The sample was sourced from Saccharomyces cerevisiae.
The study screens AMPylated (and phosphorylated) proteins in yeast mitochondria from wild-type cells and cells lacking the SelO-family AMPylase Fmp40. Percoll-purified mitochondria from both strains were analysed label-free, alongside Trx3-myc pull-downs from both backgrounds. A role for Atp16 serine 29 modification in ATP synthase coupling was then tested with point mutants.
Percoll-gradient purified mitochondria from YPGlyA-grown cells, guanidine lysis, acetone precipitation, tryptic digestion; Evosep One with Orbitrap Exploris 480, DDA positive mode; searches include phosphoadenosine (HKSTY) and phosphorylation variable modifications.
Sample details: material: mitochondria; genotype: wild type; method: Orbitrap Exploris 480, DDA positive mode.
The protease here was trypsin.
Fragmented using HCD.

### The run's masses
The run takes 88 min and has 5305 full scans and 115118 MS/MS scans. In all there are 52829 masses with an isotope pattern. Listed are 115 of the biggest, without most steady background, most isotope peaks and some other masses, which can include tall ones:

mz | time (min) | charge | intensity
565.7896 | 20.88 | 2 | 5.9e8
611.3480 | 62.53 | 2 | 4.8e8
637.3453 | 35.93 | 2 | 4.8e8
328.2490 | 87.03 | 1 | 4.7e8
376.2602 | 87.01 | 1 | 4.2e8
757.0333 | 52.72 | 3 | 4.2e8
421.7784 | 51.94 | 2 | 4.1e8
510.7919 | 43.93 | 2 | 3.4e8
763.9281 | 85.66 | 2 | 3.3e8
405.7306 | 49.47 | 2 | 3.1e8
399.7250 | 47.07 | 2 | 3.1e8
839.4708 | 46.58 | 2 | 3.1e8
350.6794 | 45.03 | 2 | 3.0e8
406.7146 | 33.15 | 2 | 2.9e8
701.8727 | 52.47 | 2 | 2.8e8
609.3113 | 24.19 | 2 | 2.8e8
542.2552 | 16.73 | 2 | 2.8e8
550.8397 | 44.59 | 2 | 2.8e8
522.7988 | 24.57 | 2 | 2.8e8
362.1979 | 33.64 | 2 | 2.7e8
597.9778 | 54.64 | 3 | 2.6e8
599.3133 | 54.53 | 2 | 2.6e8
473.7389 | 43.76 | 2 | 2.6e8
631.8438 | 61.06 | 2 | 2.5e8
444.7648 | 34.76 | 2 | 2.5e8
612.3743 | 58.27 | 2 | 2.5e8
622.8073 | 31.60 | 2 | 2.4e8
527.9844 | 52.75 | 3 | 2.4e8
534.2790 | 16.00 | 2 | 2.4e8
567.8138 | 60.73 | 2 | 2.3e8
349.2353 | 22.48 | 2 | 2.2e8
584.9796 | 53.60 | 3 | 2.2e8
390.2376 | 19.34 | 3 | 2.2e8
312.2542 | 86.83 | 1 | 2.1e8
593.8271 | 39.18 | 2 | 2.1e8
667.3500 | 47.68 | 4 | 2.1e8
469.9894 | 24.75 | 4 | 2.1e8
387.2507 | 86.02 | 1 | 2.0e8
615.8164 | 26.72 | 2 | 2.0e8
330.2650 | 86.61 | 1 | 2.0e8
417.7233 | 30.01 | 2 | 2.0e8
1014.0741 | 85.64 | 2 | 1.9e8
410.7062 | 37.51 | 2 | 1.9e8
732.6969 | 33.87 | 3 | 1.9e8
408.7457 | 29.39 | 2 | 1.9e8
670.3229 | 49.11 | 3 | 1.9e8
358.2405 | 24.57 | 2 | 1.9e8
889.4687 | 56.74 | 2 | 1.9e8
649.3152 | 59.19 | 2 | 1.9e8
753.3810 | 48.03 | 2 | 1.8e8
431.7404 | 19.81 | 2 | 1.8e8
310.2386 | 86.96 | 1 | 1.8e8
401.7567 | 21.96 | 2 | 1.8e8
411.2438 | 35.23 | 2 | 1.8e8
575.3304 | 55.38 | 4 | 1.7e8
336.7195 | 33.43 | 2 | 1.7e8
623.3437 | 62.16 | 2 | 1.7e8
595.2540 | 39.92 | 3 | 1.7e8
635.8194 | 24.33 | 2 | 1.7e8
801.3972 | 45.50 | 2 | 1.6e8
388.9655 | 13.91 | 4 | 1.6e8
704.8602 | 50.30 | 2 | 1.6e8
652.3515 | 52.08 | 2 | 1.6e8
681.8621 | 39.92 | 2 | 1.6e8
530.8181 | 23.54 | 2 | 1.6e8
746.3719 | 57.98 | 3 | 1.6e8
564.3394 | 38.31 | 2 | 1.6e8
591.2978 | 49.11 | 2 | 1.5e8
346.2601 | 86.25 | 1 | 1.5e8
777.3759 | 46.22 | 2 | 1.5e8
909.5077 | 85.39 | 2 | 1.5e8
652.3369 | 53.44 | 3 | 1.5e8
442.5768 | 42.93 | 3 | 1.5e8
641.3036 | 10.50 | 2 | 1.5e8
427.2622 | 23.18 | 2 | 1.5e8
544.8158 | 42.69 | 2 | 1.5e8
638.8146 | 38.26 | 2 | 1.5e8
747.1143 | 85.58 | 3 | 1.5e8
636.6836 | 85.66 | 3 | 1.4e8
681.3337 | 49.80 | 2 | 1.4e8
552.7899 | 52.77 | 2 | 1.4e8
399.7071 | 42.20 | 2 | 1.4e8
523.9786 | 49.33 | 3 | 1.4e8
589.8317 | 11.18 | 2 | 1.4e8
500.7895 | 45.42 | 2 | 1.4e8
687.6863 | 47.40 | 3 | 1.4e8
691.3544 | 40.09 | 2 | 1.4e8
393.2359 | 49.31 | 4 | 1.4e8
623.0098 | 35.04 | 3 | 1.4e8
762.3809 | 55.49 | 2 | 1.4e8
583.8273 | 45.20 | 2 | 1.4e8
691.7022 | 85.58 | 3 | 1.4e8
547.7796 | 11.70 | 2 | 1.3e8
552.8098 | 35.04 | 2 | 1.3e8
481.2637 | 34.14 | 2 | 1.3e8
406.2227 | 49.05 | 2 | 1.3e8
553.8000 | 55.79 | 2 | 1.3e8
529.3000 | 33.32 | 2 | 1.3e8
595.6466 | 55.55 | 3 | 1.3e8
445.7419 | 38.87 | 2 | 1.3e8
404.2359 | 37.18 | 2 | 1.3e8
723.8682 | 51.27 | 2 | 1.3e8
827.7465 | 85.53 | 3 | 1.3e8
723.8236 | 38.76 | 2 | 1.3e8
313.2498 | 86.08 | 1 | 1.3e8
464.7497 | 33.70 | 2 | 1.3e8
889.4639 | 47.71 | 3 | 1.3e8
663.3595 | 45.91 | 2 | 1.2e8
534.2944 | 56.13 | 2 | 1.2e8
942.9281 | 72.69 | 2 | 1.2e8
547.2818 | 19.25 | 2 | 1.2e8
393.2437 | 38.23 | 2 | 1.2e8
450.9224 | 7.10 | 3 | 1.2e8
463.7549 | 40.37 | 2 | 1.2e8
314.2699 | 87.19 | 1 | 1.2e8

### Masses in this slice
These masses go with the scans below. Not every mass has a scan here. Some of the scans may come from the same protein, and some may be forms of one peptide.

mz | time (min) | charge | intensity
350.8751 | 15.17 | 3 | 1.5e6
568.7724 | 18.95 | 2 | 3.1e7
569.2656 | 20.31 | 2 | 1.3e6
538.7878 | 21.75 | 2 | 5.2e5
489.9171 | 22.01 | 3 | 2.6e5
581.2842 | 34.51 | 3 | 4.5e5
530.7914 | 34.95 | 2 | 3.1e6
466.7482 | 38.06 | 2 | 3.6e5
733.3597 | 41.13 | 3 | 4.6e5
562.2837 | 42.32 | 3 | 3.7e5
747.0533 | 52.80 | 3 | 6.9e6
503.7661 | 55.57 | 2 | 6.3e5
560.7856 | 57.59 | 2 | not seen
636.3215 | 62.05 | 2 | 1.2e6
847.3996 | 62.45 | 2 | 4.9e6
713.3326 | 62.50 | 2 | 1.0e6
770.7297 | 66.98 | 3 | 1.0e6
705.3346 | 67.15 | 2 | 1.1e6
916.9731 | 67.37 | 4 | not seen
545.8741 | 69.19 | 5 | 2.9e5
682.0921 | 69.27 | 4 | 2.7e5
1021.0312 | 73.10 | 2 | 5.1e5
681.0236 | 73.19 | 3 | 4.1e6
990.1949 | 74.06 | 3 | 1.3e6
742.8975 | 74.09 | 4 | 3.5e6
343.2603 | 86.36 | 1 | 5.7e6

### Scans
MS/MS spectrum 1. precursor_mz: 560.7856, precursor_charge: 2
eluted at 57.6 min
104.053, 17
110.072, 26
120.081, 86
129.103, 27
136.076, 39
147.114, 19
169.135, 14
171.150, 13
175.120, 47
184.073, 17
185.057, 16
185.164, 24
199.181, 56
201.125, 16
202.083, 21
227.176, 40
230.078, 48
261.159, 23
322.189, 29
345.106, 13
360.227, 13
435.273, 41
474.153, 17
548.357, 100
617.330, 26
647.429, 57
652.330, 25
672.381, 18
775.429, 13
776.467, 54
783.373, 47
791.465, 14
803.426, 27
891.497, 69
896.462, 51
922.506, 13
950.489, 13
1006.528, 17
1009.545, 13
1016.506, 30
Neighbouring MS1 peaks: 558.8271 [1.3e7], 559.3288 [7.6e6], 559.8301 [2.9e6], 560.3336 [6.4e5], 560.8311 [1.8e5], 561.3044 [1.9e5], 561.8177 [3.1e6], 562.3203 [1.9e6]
Assignment: NDDEVILFR
Assignment confidence: very strong, 99%
Next best: none
From: 10 kDa heat shock protein, mitochondrial (HSP10, P38910)
Fragment assignments:
120.081 → Imm-F
175.120 → y1
199.181 → IL-CO internal
202.083 → a2
227.176 → IL internal
230.078 → b2
261.159 → LF internal
322.189 → y2
345.106 → b3
435.273 → y3
474.153 → b4
548.357 → y4
647.429 → y5
776.467 → y6
891.497 → y7
1006.528 → y8

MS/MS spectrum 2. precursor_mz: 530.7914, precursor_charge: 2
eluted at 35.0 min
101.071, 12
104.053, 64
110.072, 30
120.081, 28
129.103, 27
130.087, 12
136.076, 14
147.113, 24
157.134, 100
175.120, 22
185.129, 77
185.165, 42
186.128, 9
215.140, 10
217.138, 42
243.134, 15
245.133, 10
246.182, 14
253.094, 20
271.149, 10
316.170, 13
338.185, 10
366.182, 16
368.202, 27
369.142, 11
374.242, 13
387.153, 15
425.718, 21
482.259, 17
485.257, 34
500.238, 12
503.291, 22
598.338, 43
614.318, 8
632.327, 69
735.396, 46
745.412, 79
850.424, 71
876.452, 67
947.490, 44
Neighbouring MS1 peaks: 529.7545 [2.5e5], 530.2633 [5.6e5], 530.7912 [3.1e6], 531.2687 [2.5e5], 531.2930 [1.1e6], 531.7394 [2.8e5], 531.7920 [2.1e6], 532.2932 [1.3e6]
Assignment: LAMLEEQVK
Assignment confidence: very strong, 99%
Next best: none
From: Flavohemoprotein (YHB1, P39676)
Fragment assignments:
101.071 → Imm-Q
104.053 → Imm-M
129.103 → y1-H2O
130.087 → y1-NH3
147.113 → y1
157.134 → a2
185.129 → b2
215.140 → LE-CO internal
217.138 → ML-CO internal
243.134 → LE internal
245.133 → ML internal
246.182 → y2
316.170 → b3
369.142 → EEQ-H2O internal
374.242 → y3
387.153 → EEQ internal
500.238 → LEEQ internal
614.318 → y5-H2O
632.327 → y5
745.412 → y6
876.452 → y7
947.490 → y8

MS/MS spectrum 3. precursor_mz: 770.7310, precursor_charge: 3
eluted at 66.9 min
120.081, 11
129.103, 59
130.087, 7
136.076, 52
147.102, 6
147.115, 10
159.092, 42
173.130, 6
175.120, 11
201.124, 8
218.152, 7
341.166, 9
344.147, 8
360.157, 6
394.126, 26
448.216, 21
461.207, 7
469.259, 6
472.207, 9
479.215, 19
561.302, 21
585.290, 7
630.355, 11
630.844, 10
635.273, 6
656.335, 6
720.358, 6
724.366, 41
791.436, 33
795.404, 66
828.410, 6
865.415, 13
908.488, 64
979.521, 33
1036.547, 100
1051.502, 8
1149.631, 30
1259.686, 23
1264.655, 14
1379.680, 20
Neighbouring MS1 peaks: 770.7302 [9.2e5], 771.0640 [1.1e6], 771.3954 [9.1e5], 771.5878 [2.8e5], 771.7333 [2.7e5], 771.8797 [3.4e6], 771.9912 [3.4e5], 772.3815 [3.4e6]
Assignment: KMYEEALWPGWKPFDITAK
Assignment confidence: strong, 90%
Next best: none
From: Flavohemoprotein (YHB1, P39676)
Fragment assignments:
120.081 → Imm-F
129.103 → y1-H2O
130.087 → y1-NH3
136.076 → Imm-Y
147.115 → y1
159.092 → Imm-W
201.124 → y2-NH3
218.152 → y2
341.166 → WPG internal
360.157 → PFD internal
469.259 → PGWK internal
630.355 → y11^2+
791.436 → y7
865.415 → b7
1051.502 → b8
1259.686 → y11
Probably mixed in: YNDLGALAYLGSER, charge 2, m/z 771.39; its peaks: y1 175.120, y4 448.216, y5 561.302, y6 724.366, y7 795.404, y8 908.488, y10 1036.547, y11 1149.631

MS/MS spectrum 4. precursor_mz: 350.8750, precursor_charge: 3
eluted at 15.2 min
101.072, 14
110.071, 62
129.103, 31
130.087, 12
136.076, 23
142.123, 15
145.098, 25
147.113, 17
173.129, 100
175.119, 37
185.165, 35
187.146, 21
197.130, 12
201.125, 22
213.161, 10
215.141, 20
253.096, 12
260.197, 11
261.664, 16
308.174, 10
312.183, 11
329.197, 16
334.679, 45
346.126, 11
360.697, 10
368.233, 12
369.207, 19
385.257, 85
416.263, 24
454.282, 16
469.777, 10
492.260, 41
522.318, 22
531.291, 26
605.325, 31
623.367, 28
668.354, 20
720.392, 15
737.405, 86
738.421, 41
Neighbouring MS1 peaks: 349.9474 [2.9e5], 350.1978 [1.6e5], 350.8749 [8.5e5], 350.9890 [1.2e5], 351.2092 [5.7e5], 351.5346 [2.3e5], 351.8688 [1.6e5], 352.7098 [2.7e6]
Assignment: ITVNTHPIR
Assignment confidence: very strong, 99%
Next best: none
From: Flavohemoprotein (YHB1, P39676)
Fragment assignments:
110.071 → Imm-H
173.129 → TV-CO internal
175.119 → y1
187.146 → a2
197.130 → b2-H2O
201.125 → TV internal
215.141 → b2
261.664 → y4^2+
312.183 → y5^2+
360.697 → y6-NH3^2+
368.233 → y3-NH3
369.207 → y6^2+
385.257 → y3
522.318 → y4
623.367 → y5
720.392 → y6-NH3
737.405 → y6

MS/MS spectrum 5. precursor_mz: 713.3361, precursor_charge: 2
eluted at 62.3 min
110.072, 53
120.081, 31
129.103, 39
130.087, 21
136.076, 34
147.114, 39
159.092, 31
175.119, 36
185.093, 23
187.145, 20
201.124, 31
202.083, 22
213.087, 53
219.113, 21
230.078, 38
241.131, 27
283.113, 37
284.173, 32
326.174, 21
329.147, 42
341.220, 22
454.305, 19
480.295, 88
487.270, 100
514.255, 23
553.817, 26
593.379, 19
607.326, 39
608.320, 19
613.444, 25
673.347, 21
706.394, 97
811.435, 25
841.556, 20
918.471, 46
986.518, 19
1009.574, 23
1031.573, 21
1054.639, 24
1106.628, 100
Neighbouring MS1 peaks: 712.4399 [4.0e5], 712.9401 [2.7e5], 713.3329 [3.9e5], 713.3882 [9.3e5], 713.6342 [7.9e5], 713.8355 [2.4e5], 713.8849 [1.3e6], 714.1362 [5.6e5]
Assignment: M(ox)YEEALWPGWK
Assignment confidence: moderate, 65%
Next best: none
From: Flavohemoprotein (YHB1, P39676), if the peptide is right
Fragment assignments:
129.103 → y1-H2O
130.087 → y1-NH3
136.076 → Imm-Y
147.114 → y1
159.092 → Imm-W
283.113 → a2
487.270 → y4
673.347 → y5
986.518 → y8

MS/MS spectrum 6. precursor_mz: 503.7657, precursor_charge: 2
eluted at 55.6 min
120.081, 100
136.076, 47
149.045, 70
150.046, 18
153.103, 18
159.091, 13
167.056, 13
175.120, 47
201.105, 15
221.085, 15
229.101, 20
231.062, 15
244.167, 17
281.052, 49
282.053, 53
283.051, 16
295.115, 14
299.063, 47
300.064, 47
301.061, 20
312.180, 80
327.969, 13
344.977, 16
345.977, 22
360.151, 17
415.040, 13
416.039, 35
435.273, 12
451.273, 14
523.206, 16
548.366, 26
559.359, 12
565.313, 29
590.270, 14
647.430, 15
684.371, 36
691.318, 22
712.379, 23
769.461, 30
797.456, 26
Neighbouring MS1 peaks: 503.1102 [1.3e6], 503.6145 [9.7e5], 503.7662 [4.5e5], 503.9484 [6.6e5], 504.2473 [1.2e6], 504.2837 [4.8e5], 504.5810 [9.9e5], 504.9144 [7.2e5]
Against scan 1, this peptide measures about 114.04 Da lighter. The peaks in common include scan 1's y1, y3 and y5. Moved by the same mass: that scan's b3 to 231.062 (b2 here).
Assignment: DDEVILFR
Assignment confidence: moderate, 75%
Next best: none
From: 10 kDa heat shock protein, mitochondrial (HSP10, P38910), if the peptide is right
Fragment assignments:
120.081 → Imm-F
175.120 → y1
231.062 → b2
435.273 → y3
647.430 → y5

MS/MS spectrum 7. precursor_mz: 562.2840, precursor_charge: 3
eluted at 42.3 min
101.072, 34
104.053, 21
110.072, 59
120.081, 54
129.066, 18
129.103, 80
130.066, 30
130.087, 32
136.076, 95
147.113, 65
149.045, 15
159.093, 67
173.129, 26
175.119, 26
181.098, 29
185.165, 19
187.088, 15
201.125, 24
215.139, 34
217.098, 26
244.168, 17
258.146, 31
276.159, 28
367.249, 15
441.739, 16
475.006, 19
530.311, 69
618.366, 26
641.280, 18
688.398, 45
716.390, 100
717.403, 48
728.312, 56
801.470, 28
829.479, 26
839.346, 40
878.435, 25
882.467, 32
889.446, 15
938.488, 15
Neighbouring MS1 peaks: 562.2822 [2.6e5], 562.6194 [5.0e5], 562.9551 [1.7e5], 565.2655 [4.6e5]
Assignment: RPIYWIQSSYDEK
Assignment confidence: very strong, 99%
Next best: none
From: Flavohemoprotein (YHB1, P39676)
Fragment assignments:
101.072 → Imm-Q
129.103 → y1-H2O
130.066 → y2-NH3^2+
130.087 → y1-NH3
136.076 → Imm-Y
147.113 → y1
159.093 → Imm-W
175.119 → b3-H2O^2+
187.088 → y3-H2O^2+
258.146 → y2-H2O
276.159 → y2
367.249 → b3
530.311 → b4
641.280 → y5
688.398 → a5
716.390 → b5
728.312 → y6
829.479 → b6
839.346 → y7-NH3

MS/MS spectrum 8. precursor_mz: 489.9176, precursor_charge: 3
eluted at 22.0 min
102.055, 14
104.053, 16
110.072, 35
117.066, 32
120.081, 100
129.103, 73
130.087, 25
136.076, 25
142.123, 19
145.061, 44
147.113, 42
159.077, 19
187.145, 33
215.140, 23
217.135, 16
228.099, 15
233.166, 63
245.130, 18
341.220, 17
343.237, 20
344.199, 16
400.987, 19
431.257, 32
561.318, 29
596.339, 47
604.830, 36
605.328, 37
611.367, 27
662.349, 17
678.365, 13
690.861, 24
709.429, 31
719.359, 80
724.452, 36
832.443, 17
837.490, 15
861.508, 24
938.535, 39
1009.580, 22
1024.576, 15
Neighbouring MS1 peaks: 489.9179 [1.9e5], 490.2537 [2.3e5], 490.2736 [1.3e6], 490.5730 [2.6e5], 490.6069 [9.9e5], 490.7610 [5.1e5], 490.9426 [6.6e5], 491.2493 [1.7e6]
Assignment: SGDSPYHLNRPPK
Assignment confidence: very strong, 99%
Next best: none
From: Large ribosomal subunit protein uL5m (MRPL7, P36519)
Fragment assignments:
110.072 → Imm-H
117.066 → a2
129.103 → y1-H2O
130.087 → y1-NH3
136.076 → Imm-Y
145.061 → b2
147.113 → y1
341.220 → y3
431.257 → y7^2+
561.318 → y9^2+
604.830 → y10^2+
605.328 → y10^2+ 13C
611.367 → y5
662.349 → y11^2+
690.861 → y12^2+
724.452 → y6
861.508 → y7
1024.576 → y8

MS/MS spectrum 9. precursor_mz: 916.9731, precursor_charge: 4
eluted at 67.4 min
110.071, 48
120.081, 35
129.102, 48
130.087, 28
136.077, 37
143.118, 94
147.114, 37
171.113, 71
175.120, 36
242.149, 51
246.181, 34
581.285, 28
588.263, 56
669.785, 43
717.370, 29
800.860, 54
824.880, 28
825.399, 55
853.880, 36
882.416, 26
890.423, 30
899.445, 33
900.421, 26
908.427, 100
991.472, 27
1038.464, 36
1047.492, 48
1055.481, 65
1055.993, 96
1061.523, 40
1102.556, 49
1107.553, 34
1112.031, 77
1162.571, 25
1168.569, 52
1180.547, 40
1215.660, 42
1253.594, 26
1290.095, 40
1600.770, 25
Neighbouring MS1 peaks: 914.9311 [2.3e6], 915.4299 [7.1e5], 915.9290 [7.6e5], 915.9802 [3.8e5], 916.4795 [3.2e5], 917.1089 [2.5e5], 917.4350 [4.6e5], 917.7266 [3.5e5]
Assignment: DTHADRLNDHYLNTLQSDLLLINYSHNAAVVK selected as M+1
Assignment confidence: strong, 90%
Next best: none
From: Large ribosomal subunit protein uL5m (MRPL7, P36519)
Fragment assignments:
110.071 → Imm-H
129.102 → y1-H2O
130.087 → y1-NH3
136.077 → Imm-Y
147.114 → y1
242.149 → AAV internal
246.181 → y2
588.263 → b10^2+
669.785 → b11^2+
824.880 → b14-H2O^2+
890.423 → b15^2+
1038.464 → b9
1055.481 → b18^2+
1102.556 → y10
1112.031 → b19^2+
1168.569 → b20^2+
1215.660 → y11

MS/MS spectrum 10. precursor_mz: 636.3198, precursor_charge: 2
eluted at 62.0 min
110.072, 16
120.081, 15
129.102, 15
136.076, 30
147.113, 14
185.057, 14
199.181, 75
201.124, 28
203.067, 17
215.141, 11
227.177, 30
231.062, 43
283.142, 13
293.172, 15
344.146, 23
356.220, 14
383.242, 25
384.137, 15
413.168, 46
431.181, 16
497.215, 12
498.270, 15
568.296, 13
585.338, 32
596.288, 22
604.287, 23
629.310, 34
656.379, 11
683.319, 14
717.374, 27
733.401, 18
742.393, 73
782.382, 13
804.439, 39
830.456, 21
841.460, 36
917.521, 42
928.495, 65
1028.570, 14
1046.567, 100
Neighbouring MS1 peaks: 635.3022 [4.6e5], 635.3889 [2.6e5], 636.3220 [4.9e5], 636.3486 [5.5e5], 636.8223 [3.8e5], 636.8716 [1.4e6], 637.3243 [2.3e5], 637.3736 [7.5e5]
Assignment: DDLSVLMDHVK
Assignment confidence: very strong, 99%
Next best: none
From: Flavohemoprotein (YHB1, P39676)
Fragment assignments:
110.072 → Imm-H
129.102 → y1-H2O
147.113 → y1
203.067 → a2
231.062 → b2
344.146 → b3
383.242 → y3
384.137 → MDH internal
413.168 → b4-H2O
431.181 → b4
498.270 → y4
629.310 → y5
742.393 → y6
841.460 → y7
928.495 → y8

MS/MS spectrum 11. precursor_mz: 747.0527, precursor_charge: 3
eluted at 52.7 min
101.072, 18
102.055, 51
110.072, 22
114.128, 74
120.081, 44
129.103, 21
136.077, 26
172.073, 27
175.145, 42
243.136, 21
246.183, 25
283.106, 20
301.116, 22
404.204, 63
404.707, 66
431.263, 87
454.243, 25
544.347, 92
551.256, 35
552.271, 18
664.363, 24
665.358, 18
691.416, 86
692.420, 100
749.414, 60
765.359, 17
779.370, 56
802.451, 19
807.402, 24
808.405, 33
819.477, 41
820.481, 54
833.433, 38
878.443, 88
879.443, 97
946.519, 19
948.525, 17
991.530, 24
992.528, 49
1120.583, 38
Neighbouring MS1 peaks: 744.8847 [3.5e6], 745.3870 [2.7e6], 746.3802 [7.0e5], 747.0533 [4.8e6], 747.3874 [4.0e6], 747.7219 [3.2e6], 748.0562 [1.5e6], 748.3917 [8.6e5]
Assignment: Q(deam)FTTAMVTVMEKLGLAPEGSK
Assignment confidence: weak, 40%
Next best: none
From: Sterol 24-C-methyltransferase ERG6 (ERG6, P25087), if the peptide is right
Fragment assignments:
102.055 → a1
120.081 → Imm-F
129.103 → y1-H2O

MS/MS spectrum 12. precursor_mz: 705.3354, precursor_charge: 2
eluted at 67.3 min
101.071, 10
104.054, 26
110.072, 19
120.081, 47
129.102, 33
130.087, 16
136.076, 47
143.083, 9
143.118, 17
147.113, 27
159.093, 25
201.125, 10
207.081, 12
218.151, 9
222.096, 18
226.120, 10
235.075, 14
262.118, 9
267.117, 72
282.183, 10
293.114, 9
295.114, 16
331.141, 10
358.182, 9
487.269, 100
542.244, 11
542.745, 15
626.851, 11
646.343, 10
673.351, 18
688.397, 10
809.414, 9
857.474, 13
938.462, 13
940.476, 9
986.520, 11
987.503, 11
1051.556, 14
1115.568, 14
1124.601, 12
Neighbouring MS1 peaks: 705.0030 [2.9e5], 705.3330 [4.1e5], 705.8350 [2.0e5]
Assignment: MYEEALWPGWK
Assignment confidence: very strong, 99%
Next best: none
From: Flavohemoprotein (YHB1, P39676)
Fragment assignments:
104.054 → Imm-M
129.102 → y1-H2O
130.087 → y1-NH3
136.076 → Imm-Y
147.113 → y1
159.093 → Imm-W
267.117 → a2
293.114 → YE internal
295.114 → b2
487.269 → y4
673.351 → y5
857.474 → y7
986.520 → y8
1115.568 → y9

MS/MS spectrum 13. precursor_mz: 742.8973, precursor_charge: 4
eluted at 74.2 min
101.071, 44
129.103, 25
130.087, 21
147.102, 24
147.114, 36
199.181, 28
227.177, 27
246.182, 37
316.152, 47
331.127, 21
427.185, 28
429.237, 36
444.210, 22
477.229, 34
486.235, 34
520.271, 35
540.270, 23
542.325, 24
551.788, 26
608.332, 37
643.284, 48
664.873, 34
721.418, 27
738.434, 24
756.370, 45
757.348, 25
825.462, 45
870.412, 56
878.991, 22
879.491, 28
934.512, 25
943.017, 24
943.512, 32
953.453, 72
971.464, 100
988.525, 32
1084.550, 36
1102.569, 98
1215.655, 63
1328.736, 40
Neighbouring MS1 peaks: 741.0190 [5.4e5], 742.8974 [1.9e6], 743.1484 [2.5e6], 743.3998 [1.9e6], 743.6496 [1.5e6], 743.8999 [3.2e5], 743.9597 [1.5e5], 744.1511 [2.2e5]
Assignment: LNDHYLNTLQSDLLLINYSHNAAVVK
Assignment confidence: very strong, 99%
Next best: none
From: Large ribosomal subunit protein uL5m (MRPL7, P36519)
Fragment assignments:
101.071 → Imm-Q
129.103 → y1-H2O
130.087 → y1-NH3
147.114 → y1
199.181 → LL-CO internal
227.177 → LL internal
246.182 → y2
316.152 → SDL internal
331.127 → QSD internal
429.237 → SDLL internal
444.210 → LQSD internal
477.229 → b8-H2O^2+
486.235 → b8^2+
551.788 → y10^2+
608.332 → y11^2+
643.284 → b5
664.873 → y12^2+
721.418 → y13^2+
738.434 → y7
756.370 → b6
825.462 → y8
870.412 → b7
878.991 → y16^2+
879.491 → y16^2+ 13C
934.512 → y17-NH3^2+
943.017 → y17^2+
943.512 → y17^2+ 13C
953.453 → b8-H2O
971.464 → b8
988.525 → y9
1084.550 → b9
1102.569 → y10
1215.655 → y11
1328.736 → y12

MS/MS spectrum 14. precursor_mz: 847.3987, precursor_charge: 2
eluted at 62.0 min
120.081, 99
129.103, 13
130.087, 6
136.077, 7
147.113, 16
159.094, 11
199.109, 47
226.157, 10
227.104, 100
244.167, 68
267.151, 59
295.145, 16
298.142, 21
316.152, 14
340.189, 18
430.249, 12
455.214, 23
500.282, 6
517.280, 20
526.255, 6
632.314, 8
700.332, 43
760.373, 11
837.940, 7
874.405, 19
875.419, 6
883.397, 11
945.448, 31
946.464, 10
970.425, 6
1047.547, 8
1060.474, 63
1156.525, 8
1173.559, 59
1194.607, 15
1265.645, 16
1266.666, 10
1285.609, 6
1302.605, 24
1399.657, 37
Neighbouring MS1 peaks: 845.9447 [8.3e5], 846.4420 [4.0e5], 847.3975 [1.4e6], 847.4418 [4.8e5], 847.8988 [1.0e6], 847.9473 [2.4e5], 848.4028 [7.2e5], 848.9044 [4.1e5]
Assignment: FFPEIDANQDSWPK
Assignment confidence: very strong, 99%
Next best: none
From: Large ribosomal subunit protein uL5m (MRPL7, P36519)
Fragment assignments:
120.081 → Imm-F
129.103 → y1-H2O
130.087 → y1-NH3
147.113 → y1
159.094 → Imm-W
199.109 → PE-CO internal
226.157 → y2-H2O
227.104 → PE internal
244.167 → y2
267.151 → a2
295.145 → b2
340.189 → PEI internal
430.249 → y3
455.214 → PEID internal
517.280 → y4
526.255 → PEIDA internal
632.314 → y5
700.332 → y12^2+
760.373 → y6
874.405 → y7
945.448 → y8
1060.474 → y9
1156.525 → y10-NH3
1173.559 → y10
1302.605 → y11
1399.657 → y12

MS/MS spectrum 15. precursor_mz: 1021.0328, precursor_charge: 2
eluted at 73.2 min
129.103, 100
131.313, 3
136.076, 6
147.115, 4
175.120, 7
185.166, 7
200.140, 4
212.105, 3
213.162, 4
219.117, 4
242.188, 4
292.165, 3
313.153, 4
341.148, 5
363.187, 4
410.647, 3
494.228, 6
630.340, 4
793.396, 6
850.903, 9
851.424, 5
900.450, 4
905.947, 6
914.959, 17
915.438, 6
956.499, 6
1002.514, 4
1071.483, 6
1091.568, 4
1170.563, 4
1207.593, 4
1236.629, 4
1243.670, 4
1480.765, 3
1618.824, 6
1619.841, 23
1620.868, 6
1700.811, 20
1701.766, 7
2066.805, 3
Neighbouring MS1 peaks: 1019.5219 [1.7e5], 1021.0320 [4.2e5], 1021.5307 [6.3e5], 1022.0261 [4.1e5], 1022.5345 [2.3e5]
Assignment: VLKPGGTFAVYEWVMTDK
Assignment confidence: strong, 90%
Next best: none
From: Sterol 24-C-methyltransferase ERG6 (ERG6, P25087)
Fragment assignments:
129.103 → y1-H2O
136.076 → Imm-Y
147.115 → y1
185.166 → a2
212.105 → PGG internal
213.162 → b2
313.153 → PGGT internal
363.187 → y3
494.228 → y4
850.903 → y15^2+
905.947 → y16-H2O^2+
914.959 → y16^2+
1071.483 → y8
1170.563 → y9
1700.811 → y15

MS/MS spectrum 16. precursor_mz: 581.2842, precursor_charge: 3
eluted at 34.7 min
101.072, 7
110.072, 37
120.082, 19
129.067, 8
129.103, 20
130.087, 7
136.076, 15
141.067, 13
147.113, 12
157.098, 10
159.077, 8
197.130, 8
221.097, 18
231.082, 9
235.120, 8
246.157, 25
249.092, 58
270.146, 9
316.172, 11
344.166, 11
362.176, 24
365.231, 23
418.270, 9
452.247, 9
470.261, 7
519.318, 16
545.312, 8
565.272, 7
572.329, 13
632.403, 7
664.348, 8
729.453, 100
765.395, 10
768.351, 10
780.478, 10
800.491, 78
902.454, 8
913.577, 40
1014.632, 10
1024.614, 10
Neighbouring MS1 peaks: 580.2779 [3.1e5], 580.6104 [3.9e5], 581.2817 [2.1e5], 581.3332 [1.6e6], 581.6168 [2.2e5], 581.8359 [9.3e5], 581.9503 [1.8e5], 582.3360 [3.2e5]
Assignment: HRDDMIHYEPFGPK
Assignment confidence: very weak, 30%
Next best: none
From: Flavohemoprotein (YHB1, P39676), if the peptide is right
Fragment assignments:
110.072 → Imm-H
120.082 → Imm-F
129.103 → y1-H2O
130.087 → y1-NH3
136.076 → Imm-Y
147.113 → y1
545.312 → y5
768.351 → b6

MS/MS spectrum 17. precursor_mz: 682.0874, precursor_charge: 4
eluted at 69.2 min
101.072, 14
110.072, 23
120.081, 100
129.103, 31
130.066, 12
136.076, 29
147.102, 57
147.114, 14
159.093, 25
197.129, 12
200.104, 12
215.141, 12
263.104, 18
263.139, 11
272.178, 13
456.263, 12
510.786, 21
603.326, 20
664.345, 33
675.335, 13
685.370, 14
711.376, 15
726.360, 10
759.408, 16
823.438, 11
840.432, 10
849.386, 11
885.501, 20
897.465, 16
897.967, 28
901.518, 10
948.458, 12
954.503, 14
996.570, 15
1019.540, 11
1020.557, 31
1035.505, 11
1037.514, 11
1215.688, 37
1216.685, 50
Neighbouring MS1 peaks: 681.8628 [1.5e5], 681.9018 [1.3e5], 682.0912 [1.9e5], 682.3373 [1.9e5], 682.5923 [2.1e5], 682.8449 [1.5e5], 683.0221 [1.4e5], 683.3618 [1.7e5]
Assignment: FDNQQWINYFLHTGHLHIEGQK
Assignment confidence: strong, 90%
Next best: none
From: Cysteine--tRNA ligase (YNL247W, P53852)
Fragment assignments:
101.072 → Imm-Q
110.072 → Imm-H
120.081 → Imm-F
129.103 → y1-H2O
136.076 → Imm-Y
147.114 → y1
159.093 → Imm-W
263.104 → b2
685.370 → y12^2+
711.376 → y6
840.432 → y14^2+
897.465 → y15^2+
897.967 → y15^2+ 13C

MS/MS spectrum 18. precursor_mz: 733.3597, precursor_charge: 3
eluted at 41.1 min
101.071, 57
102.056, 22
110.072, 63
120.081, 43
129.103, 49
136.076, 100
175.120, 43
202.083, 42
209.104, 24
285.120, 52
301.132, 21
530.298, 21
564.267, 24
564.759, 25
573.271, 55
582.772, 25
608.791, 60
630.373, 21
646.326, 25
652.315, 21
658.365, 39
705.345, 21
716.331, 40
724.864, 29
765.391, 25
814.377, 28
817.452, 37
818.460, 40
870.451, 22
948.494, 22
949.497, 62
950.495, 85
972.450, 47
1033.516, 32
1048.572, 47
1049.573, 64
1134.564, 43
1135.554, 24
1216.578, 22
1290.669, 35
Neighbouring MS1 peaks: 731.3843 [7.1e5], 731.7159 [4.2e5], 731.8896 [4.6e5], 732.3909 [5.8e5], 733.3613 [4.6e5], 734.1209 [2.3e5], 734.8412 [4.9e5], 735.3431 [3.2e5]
Assignment: TFGM(ox)HININTSAQLDYQAR selected as M+2
Assignment confidence: weak, 40%
Next best: none
From: Large ribosomal subunit protein uL5m (MRPL7, P36519), if the peptide is right
Fragment assignments:
101.071 → Imm-Q
110.072 → Imm-H
120.081 → Imm-F
136.076 → Imm-Y
175.120 → y1
564.267 → b10-H2O^2+
564.759 → b10-NH3^2+
573.271 → b10^2+
652.315 → y5
716.331 → b13^2+
765.391 → y6
1033.516 → y9-H2O
1134.564 → y10-H2O
1135.554 → y10-NH3

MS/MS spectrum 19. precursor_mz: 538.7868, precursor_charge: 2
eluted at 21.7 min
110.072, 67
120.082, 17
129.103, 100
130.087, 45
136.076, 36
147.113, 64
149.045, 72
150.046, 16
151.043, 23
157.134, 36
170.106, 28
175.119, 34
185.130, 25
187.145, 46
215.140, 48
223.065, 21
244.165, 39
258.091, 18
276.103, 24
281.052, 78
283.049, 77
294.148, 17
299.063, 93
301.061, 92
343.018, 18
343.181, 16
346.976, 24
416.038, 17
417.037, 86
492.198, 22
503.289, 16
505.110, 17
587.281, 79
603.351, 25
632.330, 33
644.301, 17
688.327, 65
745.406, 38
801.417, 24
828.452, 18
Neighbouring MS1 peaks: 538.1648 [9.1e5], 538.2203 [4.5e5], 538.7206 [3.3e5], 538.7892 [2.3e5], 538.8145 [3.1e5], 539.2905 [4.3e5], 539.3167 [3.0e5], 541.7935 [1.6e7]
Compared with scan 2, the neutral mass is about 15.99 Da heavier. Recurring here: scan 2's b2, y1, y5 and y6.
Assignment: LAM(ox)LEEQVK
Assignment confidence: very strong, 99%
Next best: none
From: Flavohemoprotein (YHB1, P39676)
Fragment assignments:
129.103 → y1-H2O
130.087 → y1-NH3
147.113 → y1
157.134 → a2
185.130 → b2
503.289 → y4
632.330 → y5
745.406 → y6
828.452 → y7-CH4SO

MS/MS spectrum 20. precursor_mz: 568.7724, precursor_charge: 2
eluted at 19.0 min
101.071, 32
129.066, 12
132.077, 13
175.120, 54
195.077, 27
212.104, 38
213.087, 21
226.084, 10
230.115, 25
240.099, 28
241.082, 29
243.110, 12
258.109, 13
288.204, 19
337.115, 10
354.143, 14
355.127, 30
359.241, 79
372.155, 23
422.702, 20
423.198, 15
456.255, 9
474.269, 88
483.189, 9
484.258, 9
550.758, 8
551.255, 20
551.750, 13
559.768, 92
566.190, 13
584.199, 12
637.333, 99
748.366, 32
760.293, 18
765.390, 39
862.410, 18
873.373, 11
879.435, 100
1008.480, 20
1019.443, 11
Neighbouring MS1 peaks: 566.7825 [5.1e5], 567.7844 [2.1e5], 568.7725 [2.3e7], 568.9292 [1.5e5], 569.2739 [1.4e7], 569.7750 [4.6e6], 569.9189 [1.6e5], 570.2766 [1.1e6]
Assignment: QENQYDALR
Assignment confidence: very strong, 99%
Next best: none
From: Flavohemoprotein (YHB1, P39676)
Fragment assignments:
101.071 → a1
175.120 → y1
230.115 → a2
240.099 → b2-H2O
241.082 → b2-NH3
243.110 → NQ internal
258.109 → b2
288.204 → y2
354.143 → b3-H2O
355.127 → b3-NH3
359.241 → y3
372.155 → b3
456.255 → y4-H2O
474.269 → y4
483.189 → b4-NH3
559.768 → prec-H2O^2+
637.333 → y5
748.366 → y6-NH3
760.293 → b6-H2O
765.390 → y6
862.410 → y7-NH3
879.435 → y7
1008.480 → y8

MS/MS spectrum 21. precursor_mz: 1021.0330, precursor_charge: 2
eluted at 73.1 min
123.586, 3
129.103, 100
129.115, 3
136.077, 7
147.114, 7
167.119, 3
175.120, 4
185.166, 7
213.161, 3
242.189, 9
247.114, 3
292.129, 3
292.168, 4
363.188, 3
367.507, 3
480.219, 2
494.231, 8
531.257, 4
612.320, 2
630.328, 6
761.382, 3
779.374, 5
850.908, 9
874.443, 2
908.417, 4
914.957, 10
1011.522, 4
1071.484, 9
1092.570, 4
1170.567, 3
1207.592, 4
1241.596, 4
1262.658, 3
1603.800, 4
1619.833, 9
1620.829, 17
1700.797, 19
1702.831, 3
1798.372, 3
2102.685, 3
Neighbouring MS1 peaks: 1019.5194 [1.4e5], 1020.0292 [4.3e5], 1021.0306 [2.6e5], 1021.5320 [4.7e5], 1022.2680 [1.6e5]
The same precursor as scan 15 and at about the same time. Shared peaks include that scan's y1, y3, y4, y8, y9, y15, y15^2+ and y16^2+.
Assignment: VLKPGGTFAVYEWVMTDK
Assignment confidence: very strong, 99%
Next best: none
From: Sterol 24-C-methyltransferase ERG6 (ERG6, P25087)
Fragment assignments:
129.103 → y1-H2O
136.077 → Imm-Y
147.114 → y1
185.166 → a2
213.161 → b2
363.188 → y3
494.231 → y4
531.257 → PGGTFA internal
761.382 → y6-H2O
779.374 → y6
850.908 → y15^2+
908.417 → y7
914.957 → y16^2+
1071.484 → y8
1170.567 → y9
1241.596 → y10
1262.658 → b12
1700.797 → y15

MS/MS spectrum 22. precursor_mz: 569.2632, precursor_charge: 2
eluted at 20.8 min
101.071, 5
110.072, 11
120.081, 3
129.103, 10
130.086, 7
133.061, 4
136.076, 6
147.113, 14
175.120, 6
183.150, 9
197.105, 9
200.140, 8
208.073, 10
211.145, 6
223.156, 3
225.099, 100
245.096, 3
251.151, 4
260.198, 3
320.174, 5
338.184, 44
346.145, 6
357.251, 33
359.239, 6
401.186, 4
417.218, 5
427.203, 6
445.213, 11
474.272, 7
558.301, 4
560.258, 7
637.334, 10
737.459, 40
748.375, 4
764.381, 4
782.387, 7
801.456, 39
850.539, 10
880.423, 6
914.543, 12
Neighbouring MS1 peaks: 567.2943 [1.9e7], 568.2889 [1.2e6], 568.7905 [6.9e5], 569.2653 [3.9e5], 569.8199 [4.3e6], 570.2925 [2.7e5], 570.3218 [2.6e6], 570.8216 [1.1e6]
Compared with scan 20, the neutral mass is about 0.98 Da heavier. The peaks in common include scan 20's y1, y3, y4 and y5. Moved by the same mass: that scan's y7 to 880.423.
Assignment: QEN(deam)QYDALR
Assignment confidence: moderate, 75%
Next best: none
From: Flavohemoprotein (YHB1, P39676), if the peptide is right
Fragment assignments:
101.071 → a1
136.076 → Imm-Y
175.120 → y1
359.239 → y3
474.272 → y4
560.258 → prec-H2O^2+
637.334 → y5
748.375 → y6-NH3
880.423 → y7

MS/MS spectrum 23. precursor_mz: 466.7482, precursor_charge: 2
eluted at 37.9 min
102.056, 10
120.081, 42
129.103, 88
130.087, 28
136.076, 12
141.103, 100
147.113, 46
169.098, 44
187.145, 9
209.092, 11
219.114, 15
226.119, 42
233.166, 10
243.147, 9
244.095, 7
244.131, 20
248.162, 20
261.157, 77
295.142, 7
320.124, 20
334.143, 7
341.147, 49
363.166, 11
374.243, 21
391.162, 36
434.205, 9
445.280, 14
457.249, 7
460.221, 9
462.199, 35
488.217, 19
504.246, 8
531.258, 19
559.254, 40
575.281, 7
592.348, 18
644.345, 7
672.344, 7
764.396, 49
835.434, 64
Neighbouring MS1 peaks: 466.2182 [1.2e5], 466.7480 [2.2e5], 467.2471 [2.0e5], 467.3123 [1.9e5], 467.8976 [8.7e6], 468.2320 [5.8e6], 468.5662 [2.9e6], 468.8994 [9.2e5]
Assignment: PAGDFAINK
Assignment confidence: very strong, 99%
Next best: none
From: Flavohemoprotein (YHB1, P39676)
Fragment assignments:
120.081 → Imm-F
129.103 → y1-H2O
130.087 → y1-NH3
141.103 → a2
147.113 → y1
169.098 → b2
219.114 → FA internal
226.119 → b3
243.147 → y2-H2O
244.095 → AGD internal
244.131 → y2-NH3
261.157 → y2
320.124 → GDF internal
334.143 → DFA internal
341.147 → b4
374.243 → y3
391.162 → AGDF internal
445.280 → y4
460.221 → a5
488.217 → b5
531.258 → a6
559.254 → b6
592.348 → y5
644.345 → a7
672.344 → b7
764.396 → y7
835.434 → y8

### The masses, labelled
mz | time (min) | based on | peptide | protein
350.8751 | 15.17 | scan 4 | ITVNTHPIR | YHB1
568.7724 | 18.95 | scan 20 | QENQYDALR | YHB1
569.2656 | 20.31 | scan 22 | QEN(deam)QYDALR (uncertain) | YHB1, if the peptide is right
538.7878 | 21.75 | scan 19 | LAM(ox)LEEQVK | YHB1
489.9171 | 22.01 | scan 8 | SGDSPYHLNRPPK | MRPL7
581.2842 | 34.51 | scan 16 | HRDDMIHYEPFGPK (only a guess) | YHB1, if the peptide is right
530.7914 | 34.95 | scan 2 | LAMLEEQVK | YHB1
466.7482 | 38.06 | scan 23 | PAGDFAINK | YHB1
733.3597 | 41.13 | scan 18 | TFGM(ox)HININTSAQLDYQAR selected as M+2 (only a guess) | MRPL7, if the peptide is right
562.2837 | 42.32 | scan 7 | RPIYWIQSSYDEK | YHB1
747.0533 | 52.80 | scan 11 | Q(deam)FTTAMVTVMEKLGLAPEGSK (only a guess) | ERG6, if the peptide is right
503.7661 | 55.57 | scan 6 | DDEVILFR (uncertain) | HSP10, if the peptide is right
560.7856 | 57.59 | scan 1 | NDDEVILFR | HSP10
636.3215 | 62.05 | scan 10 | DDLSVLMDHVK | YHB1
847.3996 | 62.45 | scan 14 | FFPEIDANQDSWPK | MRPL7
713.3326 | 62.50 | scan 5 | M(ox)YEEALWPGWK (uncertain) | YHB1, if the peptide is right
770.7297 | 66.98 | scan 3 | KMYEEALWPGWKPFDITAK | YHB1
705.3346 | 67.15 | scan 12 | MYEEALWPGWK | YHB1
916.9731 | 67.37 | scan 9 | DTHADRLNDHYLNTLQSDLLLINYSHNAAVVK selected as M+1 | MRPL7
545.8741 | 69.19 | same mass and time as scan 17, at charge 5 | FDNQQWINYFLHTGHLHIEGQK | YNL247W
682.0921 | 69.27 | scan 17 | FDNQQWINYFLHTGHLHIEGQK | YNL247W
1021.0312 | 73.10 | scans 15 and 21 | VLKPGGTFAVYEWVMTDK | ERG6
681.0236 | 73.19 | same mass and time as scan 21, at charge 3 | VLKPGGTFAVYEWVMTDK | ERG6
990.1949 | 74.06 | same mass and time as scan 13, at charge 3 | LNDHYLNTLQSDLLLINYSHNAAVVK | MRPL7
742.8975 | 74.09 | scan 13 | LNDHYLNTLQSDLLLINYSHNAAVVK | MRPL7
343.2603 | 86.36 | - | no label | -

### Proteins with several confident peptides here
- Scans 2, 3, 4, 7, 10, 12, 19, 20 and 23: 8 peptides of Flavohemoprotein (YHB1, P39676). These scans cover residues 69-79, 139-157, 190-207, 257-265, 288-296 and 301-313 of its 399 residues. Scans 5, 16 and 22 may belong here too.
- Scans 8, 9, 13 and 14: 4 peptides of Large ribosomal subunit protein uL5m (MRPL7, P36519). These scans cover residues 63-94, 102-114 and 245-258 of its 292 residues. Scan 18 may belong here too.